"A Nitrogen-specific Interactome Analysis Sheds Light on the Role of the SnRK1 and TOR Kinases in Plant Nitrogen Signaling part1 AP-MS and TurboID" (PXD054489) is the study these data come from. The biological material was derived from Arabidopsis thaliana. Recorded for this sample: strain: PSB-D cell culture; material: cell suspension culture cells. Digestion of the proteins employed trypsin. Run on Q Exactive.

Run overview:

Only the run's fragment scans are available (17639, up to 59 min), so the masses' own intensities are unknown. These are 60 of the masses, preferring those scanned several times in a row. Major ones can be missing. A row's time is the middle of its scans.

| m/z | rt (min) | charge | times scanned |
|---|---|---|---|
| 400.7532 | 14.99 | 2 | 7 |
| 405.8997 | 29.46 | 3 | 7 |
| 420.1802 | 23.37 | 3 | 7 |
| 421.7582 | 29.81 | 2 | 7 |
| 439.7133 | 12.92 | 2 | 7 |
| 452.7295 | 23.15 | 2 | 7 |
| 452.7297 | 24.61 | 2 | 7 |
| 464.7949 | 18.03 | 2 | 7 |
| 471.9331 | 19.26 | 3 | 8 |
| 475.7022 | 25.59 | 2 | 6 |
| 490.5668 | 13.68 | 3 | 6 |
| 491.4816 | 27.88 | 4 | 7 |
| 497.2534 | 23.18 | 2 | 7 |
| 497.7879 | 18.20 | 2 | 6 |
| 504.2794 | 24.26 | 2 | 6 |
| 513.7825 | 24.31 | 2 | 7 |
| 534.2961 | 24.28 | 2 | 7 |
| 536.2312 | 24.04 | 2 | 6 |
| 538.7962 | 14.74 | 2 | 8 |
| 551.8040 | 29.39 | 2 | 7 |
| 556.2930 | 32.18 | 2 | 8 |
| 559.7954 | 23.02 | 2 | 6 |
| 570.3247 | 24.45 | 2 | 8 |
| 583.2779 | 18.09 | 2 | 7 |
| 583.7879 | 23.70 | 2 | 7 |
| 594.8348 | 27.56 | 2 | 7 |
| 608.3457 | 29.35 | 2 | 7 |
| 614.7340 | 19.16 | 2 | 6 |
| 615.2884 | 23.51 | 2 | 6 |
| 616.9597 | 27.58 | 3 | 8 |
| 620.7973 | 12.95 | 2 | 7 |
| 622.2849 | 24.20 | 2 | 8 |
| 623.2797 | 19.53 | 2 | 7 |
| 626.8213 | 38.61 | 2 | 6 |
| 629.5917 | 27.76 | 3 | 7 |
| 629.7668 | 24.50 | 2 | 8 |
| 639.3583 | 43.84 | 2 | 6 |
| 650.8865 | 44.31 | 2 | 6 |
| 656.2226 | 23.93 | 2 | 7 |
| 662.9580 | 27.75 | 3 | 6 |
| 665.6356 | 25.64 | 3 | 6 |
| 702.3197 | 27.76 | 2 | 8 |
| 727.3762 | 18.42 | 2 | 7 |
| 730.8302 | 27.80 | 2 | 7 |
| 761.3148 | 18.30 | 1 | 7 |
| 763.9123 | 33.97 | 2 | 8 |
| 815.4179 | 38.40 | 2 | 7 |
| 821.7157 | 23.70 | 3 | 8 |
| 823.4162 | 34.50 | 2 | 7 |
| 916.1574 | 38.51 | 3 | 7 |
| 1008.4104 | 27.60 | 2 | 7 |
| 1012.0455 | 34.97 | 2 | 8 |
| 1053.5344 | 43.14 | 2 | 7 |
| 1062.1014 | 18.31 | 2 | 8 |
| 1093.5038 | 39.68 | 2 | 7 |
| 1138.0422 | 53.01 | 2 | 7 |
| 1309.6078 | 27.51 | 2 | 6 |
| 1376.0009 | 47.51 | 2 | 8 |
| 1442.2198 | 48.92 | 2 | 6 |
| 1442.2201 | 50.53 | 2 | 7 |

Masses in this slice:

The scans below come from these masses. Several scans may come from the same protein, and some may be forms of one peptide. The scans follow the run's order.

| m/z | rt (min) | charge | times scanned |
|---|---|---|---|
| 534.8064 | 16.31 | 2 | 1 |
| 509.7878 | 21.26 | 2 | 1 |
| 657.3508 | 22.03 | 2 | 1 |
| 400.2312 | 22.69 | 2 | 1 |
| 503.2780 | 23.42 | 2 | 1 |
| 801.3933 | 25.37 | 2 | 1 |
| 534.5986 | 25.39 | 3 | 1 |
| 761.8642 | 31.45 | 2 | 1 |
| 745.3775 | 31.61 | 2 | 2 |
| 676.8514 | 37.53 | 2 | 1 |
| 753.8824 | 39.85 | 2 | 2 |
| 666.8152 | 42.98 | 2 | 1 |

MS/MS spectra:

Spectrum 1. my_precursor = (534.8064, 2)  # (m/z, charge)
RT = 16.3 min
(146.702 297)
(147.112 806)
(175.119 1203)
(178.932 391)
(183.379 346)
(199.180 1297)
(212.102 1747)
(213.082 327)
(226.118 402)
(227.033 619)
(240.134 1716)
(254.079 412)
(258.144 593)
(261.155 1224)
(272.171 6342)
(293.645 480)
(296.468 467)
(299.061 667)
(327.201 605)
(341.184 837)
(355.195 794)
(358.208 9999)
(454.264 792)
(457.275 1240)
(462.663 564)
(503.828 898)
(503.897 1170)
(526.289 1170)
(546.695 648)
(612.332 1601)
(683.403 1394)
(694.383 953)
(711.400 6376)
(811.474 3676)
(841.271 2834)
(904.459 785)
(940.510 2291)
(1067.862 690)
Candidates, best first:
#1 KESGPIVPNK 0.99
Fragment matches: 147.112 y1; 212.102 internal PN; 240.134 b2-H2O; 258.144 b2; 261.155 y2; 341.184 y3-NH3; 355.195 internal SGPI; 358.208 y3; 457.275 y4; 526.289 precursor-NH3²⁺; 612.332 b6; 683.403 a7; 694.383 b7-NH3; 711.400 b7; 811.474 y8; 940.510 y9

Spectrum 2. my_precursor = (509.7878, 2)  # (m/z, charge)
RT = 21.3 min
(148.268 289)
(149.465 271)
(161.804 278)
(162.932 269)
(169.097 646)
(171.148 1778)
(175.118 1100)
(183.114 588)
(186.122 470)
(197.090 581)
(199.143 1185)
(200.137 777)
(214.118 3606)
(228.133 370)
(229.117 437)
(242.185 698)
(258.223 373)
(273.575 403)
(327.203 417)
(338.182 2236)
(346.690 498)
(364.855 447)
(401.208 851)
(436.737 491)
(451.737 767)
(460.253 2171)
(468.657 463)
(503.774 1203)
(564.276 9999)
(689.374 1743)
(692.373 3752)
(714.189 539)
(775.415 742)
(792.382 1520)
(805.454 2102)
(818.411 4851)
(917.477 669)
Candidates, best first:
#1 VNLKPEYR 0.99
Fragment matches: 175.118 y1; 186.122 a2; 197.090 b2-NH3; 200.137 internal NL-CO; 214.118 b2; 228.133 internal NL; 242.185 internal LK; 327.203 b3; 338.182 y2; 346.690 y5²⁺; 451.737 y7-NH3²⁺; 460.253 y7²⁺; 564.276 y4; 692.373 y5; 805.454 y6

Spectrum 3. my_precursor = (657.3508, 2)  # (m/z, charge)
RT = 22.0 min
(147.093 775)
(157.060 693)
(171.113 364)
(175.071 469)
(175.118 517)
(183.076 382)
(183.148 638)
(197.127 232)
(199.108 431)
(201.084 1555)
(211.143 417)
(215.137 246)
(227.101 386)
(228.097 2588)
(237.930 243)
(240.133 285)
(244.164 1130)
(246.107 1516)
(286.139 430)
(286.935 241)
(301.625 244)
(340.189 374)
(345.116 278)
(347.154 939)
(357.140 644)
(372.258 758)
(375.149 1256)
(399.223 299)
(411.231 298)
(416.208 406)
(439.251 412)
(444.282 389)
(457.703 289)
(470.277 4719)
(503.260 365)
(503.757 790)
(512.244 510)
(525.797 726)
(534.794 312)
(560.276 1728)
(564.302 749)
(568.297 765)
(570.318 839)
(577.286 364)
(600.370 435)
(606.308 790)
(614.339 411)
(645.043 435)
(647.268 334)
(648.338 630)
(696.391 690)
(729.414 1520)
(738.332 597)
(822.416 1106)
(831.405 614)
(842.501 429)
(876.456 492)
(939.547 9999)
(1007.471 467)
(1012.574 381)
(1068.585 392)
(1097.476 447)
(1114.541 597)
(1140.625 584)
Candidates, best first:
#1 SSAEPIEVEKPK 0.99
Fragment matches: 157.060 b2-H2O; 175.071 b2; 183.076 internal AE-H2O; 183.148 internal PI-CO; 199.108 internal EP-CO; 201.084 internal AE; 211.143 internal PI; 227.101 internal EP; 228.097 b3-H2O; 244.164 y2; 246.107 b3; 347.154 a4; 357.140 b4-H2O; 372.258 y3; 375.149 b4; 439.251 internal PIEV; 470.277 y8²⁺; 525.797 y9-H2O²⁺; 534.794 y9²⁺; 568.297 internal PIEVE; 570.318 y10²⁺; 600.370 y5; 648.338 precursor-H2O²⁺; 696.391 internal PIEVEK; 729.414 y6; 842.501 y7; 939.547 y8; 1068.585 y9

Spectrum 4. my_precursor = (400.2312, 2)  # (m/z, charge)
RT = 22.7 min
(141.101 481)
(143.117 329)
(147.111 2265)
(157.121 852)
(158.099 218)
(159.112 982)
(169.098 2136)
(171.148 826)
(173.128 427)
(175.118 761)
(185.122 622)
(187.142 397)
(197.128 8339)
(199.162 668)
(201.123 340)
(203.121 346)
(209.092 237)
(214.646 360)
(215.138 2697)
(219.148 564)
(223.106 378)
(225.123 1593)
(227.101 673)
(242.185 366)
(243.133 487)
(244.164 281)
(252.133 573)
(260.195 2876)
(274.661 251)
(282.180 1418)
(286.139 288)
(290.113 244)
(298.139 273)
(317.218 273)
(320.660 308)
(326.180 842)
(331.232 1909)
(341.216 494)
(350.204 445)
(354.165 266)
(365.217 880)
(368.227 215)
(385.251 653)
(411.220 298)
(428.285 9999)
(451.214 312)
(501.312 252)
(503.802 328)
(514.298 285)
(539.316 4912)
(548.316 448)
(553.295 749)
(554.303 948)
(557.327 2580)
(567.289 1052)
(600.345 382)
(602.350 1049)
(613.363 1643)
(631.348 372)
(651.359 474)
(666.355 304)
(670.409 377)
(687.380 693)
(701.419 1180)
Candidates, best first:
#1 EIEPALK 0.99
Fragment matches: 147.111 y1; 209.092 internal EP-H2O; 214.646 y4²⁺; 215.138 a2; 225.123 b2-H2O; 227.101 internal EP; 242.185 y2-H2O; 243.133 b2; 260.195 y2; 282.180 internal PAL; 298.139 internal EPA; 331.232 y3; 354.165 b3-H2O; 411.220 internal IEPA; 428.285 y4; 451.214 b4-H2O; 539.316 y5-H2O; 557.327 y5; 670.409 y6

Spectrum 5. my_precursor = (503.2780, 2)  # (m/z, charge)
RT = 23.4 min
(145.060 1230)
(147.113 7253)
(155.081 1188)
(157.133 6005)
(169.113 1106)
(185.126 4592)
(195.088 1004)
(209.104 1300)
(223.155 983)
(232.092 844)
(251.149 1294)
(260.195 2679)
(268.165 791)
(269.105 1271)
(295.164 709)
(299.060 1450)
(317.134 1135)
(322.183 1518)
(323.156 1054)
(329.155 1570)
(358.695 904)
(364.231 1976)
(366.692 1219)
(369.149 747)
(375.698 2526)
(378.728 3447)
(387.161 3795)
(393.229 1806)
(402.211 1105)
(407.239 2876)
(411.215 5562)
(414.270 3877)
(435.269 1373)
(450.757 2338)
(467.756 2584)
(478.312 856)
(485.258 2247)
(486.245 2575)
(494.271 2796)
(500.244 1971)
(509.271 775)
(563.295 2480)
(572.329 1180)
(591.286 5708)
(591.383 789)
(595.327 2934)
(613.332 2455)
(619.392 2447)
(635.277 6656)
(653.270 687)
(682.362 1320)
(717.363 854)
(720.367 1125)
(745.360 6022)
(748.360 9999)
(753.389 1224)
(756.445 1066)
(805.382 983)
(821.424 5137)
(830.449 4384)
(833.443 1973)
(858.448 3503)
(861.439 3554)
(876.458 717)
Candidates, best first:
#1 ALAHLLHGSS 0.99
Fragment matches: 157.133 a2; 185.126 b2; 232.092 y3-H2O; 364.231 internal HLL; 366.692 y7-H2O²⁺; 369.149 y4-H2O; 375.698 y7²⁺; 378.728 b7²⁺; 387.161 y4; 402.211 y8-H2O²⁺; 407.239 b8²⁺; 411.215 y8²⁺; 435.269 internal LAHL; 450.757 b9²⁺; 467.756 y9²⁺; 494.271 precursor-H2O²⁺; 500.244 y5; 613.332 y6; 619.392 b6; 756.445 b7; 821.424 y8

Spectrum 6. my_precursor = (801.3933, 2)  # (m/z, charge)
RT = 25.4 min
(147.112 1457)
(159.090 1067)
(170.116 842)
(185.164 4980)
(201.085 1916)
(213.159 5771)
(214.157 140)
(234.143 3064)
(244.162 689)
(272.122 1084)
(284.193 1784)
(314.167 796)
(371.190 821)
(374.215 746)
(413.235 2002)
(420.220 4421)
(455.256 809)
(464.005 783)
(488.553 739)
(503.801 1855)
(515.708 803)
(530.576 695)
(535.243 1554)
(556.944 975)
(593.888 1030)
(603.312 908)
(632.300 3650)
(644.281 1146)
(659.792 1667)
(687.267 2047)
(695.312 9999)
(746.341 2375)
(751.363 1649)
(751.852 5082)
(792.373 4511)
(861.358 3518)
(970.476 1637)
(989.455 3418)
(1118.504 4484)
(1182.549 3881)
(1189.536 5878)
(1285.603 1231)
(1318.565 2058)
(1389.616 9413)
Candidates, best first:
#1 VLAEAEKDNPDWSK 0.99
Fragment matches: 147.112 y1; 159.090 W immonium; 185.164 a2; 201.085 internal AE; 213.159 b2; 234.143 y2; 272.122 internal AEA; 284.193 b3; 314.167 internal LAE; 413.235 b4; 420.220 y3; 535.243 y4; 632.300 y5; 659.792 y11²⁺; 695.312 y12²⁺; 746.341 y6; 751.852 y13²⁺; 792.373 precursor-H2O²⁺; 861.358 y7; 970.476 b9; 989.455 y8; 1118.504 y9; 1182.549 b11; 1189.536 y10; 1318.565 y11; 1389.616 y12

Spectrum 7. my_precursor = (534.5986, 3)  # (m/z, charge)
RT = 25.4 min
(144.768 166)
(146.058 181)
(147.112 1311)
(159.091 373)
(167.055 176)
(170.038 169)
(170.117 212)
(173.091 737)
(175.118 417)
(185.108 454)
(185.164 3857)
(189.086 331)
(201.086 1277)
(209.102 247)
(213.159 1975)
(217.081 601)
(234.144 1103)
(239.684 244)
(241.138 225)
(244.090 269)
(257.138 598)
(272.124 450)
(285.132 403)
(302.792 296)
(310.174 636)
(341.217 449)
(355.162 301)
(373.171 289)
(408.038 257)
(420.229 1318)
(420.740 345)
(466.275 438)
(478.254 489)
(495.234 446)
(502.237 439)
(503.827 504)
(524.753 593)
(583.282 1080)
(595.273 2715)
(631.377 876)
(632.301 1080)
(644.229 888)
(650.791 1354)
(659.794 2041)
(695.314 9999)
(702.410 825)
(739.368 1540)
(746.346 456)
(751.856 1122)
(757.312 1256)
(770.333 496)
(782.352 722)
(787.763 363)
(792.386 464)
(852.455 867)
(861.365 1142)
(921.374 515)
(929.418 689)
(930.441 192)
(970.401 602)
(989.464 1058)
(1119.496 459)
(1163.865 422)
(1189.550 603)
Same neutral mass as scan 6, at another charge and at about the same time. Shared peaks include that scan's y5, y6, y7, y8, y10, y11²⁺, y12²⁺ and y13²⁺.
Candidates, best first:
#1 VLAEAEKDNPDWSK 0.99
Fragment matches: 147.112 y1; 159.091 W immonium; 173.091 internal AE-CO; 185.164 a2; 201.086 internal AE; 213.159 b2; 234.144 y2; 272.124 internal AEA; 355.162 internal EKD-H2O; 373.171 internal EKD; 495.234 y8²⁺; 595.273 y10²⁺; 632.301 y5; 650.791 y11-H2O²⁺; 659.794 y11²⁺; 695.314 y12²⁺; 746.346 y6; 751.856 y13²⁺; 861.365 y7; 989.464 y8; 1189.550 y10

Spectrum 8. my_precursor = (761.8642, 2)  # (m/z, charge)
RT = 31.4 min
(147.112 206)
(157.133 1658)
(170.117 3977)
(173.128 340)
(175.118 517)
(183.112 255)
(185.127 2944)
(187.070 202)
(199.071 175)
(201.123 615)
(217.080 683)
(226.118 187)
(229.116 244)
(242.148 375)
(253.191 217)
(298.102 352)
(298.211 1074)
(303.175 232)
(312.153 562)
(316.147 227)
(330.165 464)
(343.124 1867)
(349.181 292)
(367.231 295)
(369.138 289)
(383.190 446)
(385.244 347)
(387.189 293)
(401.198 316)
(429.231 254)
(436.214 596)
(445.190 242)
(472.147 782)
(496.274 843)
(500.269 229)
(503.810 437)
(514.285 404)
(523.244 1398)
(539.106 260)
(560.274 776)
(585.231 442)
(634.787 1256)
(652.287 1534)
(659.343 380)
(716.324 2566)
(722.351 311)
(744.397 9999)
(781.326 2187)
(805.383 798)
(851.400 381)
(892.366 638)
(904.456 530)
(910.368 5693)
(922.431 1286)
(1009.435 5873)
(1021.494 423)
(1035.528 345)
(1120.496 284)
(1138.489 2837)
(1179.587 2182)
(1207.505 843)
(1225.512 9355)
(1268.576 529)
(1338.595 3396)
Candidates, best first:
#1 AIISEVEEESSSSR 0.99
Fragment matches: 157.133 a2; 173.128 internal IS-CO; 175.118 y1; 183.112 internal IS-H2O; 185.127 b2; 199.071 internal SE-H2O; 201.123 internal IS; 217.080 internal SE; 229.116 internal EV; 298.211 b3; 312.153 internal ISE-H2O; 316.147 internal SEV; 330.165 internal ISE; 349.181 y3; 367.231 b4-H2O; 385.244 b4; 429.231 internal ISEV; 436.214 y4; 445.190 internal SEVE; 496.274 b5-H2O; 514.285 b5; 523.244 y5; 652.287 y6; 781.326 y7; 892.366 y8-H2O; 910.368 y8; 1009.435 y9; 1138.489 y10; 1207.505 y11-H2O; 1225.512 y11; 1338.595 y12

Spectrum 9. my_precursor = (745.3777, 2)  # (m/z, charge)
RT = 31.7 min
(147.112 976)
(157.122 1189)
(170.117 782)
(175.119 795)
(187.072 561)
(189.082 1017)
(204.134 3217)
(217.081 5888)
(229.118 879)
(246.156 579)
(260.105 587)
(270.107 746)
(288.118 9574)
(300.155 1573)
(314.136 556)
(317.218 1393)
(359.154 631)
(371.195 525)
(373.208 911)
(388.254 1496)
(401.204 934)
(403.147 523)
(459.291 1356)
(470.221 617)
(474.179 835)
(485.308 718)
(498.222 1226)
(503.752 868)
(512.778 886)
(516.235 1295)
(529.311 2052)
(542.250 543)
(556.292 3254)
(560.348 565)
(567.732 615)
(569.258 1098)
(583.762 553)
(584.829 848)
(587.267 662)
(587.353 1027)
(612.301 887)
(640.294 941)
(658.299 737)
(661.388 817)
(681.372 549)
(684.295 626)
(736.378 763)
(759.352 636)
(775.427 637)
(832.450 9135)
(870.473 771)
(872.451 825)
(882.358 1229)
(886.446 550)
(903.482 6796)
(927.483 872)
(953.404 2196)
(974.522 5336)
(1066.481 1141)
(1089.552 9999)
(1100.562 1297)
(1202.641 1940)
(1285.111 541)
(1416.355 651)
Candidates, best first:
#1 TDALDAAGNTTAAIGK 0.99
Fragment matches: 147.112 y1; 187.072 internal DA; 204.134 y2; 217.081 b2; 229.118 internal LD; 270.107 b3-H2O; 288.118 b3; 300.155 internal DAL; 317.218 y3; 373.208 a4; 388.254 y4; 401.204 b4; 459.291 y5; 498.222 b5-H2O; 516.235 b5; 560.348 y6; 569.258 b6-H2O; 587.267 b6; 640.294 b7-H2O; 658.299 b7; 661.388 y7; 736.378 precursor-H2O²⁺; 775.427 y8; 832.450 y9; 903.482 y10; 974.522 y11; 1089.552 y12; 1202.641 y13

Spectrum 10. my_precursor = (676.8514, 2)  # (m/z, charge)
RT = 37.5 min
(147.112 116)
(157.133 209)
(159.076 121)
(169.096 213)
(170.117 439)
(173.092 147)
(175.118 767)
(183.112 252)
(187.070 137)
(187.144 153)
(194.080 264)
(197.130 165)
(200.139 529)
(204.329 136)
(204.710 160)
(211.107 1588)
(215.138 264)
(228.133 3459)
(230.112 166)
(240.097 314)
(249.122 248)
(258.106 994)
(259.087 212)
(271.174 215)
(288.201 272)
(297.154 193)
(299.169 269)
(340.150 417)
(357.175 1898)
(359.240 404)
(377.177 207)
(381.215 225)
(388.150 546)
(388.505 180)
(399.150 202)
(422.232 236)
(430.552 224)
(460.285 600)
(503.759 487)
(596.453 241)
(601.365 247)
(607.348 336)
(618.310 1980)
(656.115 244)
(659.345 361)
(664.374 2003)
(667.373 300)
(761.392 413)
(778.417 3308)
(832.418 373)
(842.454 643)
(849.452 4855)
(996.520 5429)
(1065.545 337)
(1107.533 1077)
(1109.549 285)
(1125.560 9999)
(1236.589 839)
Candidates, best first:
#1 VQEFANGFTAIR 0.99
Fragment matches: 173.092 internal TA; 175.118 y1; 200.139 a2; 211.107 b2-NH3; 228.133 b2; 230.112 internal QE-CO; 240.097 internal QE-H2O; 249.122 internal FT; 258.106 internal QE; 271.174 y2-NH3; 288.201 y2; 340.150 b3-NH3; 357.175 b3; 359.240 y3; 377.177 internal GFTA; 460.285 y4; 607.348 y5; 618.310 y11-H2O²⁺; 664.374 y6; 761.392 y7-NH3; 778.417 y7; 849.452 y8; 996.520 y9; 1125.560 y10; 1236.589 y11-NH3

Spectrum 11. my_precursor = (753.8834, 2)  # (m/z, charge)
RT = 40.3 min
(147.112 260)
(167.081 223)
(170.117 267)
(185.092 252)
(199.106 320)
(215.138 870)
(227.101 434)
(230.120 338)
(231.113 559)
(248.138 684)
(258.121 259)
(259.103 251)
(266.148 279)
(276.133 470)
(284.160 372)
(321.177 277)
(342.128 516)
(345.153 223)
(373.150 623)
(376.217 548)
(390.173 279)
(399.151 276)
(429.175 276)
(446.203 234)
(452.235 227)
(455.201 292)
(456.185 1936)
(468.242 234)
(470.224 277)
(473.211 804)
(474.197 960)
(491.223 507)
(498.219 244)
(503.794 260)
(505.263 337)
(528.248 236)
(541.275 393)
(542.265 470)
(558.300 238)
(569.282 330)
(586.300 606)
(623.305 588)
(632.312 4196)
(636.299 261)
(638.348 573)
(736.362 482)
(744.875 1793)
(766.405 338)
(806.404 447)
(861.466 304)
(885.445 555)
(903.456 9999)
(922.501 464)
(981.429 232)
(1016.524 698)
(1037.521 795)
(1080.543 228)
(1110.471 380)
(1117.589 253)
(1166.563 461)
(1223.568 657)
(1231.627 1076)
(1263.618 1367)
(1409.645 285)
Candidates, best first:
#1 QFNTIPGLMEGTAK 0.99
Fragment matches: 147.112 y1; 215.138 internal TI; 248.138 a2; 258.121 b2-H2O; 259.103 b2-NH3; 276.133 b2; 373.150 b3-NH3; 376.217 y4; 390.173 b3; 452.235 y9²⁺; 473.211 b4-H2O; 474.197 b4-NH3; 491.223 b4; 505.263 y5; 528.248 internal PGLME; 586.300 b5-H2O; 636.299 y6; 744.875 precursor-H2O²⁺; 806.404 y8; 885.445 y9-H2O; 903.456 y9; 1117.589 y11; 1231.627 y12

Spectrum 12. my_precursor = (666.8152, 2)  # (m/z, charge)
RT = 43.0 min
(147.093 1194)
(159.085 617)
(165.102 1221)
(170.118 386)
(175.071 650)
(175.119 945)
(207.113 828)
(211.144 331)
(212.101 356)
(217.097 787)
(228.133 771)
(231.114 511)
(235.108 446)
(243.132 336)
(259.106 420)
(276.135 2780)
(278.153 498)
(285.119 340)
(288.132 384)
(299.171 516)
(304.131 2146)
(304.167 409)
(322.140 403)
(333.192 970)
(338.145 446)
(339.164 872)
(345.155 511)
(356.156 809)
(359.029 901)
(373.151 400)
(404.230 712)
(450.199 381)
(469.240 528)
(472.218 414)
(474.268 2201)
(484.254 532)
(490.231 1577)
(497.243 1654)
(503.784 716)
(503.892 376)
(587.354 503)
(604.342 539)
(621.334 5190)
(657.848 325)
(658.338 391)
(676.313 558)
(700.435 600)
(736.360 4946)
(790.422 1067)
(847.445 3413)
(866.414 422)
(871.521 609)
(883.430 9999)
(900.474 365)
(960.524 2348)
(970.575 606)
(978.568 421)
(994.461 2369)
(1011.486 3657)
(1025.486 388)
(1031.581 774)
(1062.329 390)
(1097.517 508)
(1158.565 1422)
Candidates, best first:
#1 SSFQFDFGLER 0.99
Fragment matches: 175.071 b2; 175.119 y1; 207.113 internal SF-CO; 217.097 internal SF-H2O; 235.108 internal SF; 243.132 internal LE; 276.135 internal FQ; 304.131 b3-H2O; 322.140 b3; 450.199 b4; 474.268 y4; 497.243 y8-H2O²⁺; 621.334 y5; 736.360 y6; 866.414 y7-NH3; 883.430 y7; 994.461 y8-NH3; 1011.486 y8; 1158.565 y9

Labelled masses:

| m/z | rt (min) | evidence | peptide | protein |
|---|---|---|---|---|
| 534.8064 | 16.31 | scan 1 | KESGPIVPNK | BOB1 (or a close relative) |
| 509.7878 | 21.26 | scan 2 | VNLKPEYR | Proline-rich cell wall protein-like (Q8LG11) |
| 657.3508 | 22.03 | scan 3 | SSAEPIEVEKPK | BOB1 |
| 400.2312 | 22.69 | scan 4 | EIEPALK | AVP1 |
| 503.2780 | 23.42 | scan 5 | ALAHLLHGSS | Proline-rich cell wall protein-like (Q8LG11) |
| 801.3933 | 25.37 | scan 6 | VLAEAEKDNPDWSK | Proline-rich cell wall protein-like (Q8LG11) |
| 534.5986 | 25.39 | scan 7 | VLAEAEKDNPDWSK | Proline-rich cell wall protein-like (Q8LG11) |
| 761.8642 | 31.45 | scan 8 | AIISEVEEESSSSR | BOB1 |
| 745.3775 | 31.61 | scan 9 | TDALDAAGNTTAAIGK | AVP1 |
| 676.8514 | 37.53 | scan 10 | VQEFANGFTAIR | Proline-rich cell wall protein-like (Q8LG11) |
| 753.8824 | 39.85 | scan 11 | QFNTIPGLMEGTAK | AVP1 |
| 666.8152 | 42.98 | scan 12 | SSFQFDFGLER | Proline-rich cell wall protein-like (Q8LG11) |

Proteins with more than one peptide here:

- Scans 1, 3 and 8: 3 peptides of Protein BOBBER 1 (BOB1, Q9LV09). These scans cover residues 2-15, 112-123 and 129-138 of its 304 residues. 1 of the peptides could also come from a close relative.
- Scans 2, 5, 6, 7, 10 and 12: 5 peptides of Proline-rich cell wall protein-like (At5g53330, Q8LG11). These scans cover residues 74-81, 98-108, 110-123, 178-189 and 212-221 of its 221 residues.
- Scans 4, 9 and 11: 3 peptides of Pyrophosphate-energized vacuolar membrane proton pump 1 (AVP1, P31414). These scans cover residues 360-366, 530-545 and 615-628 of its 770 residues.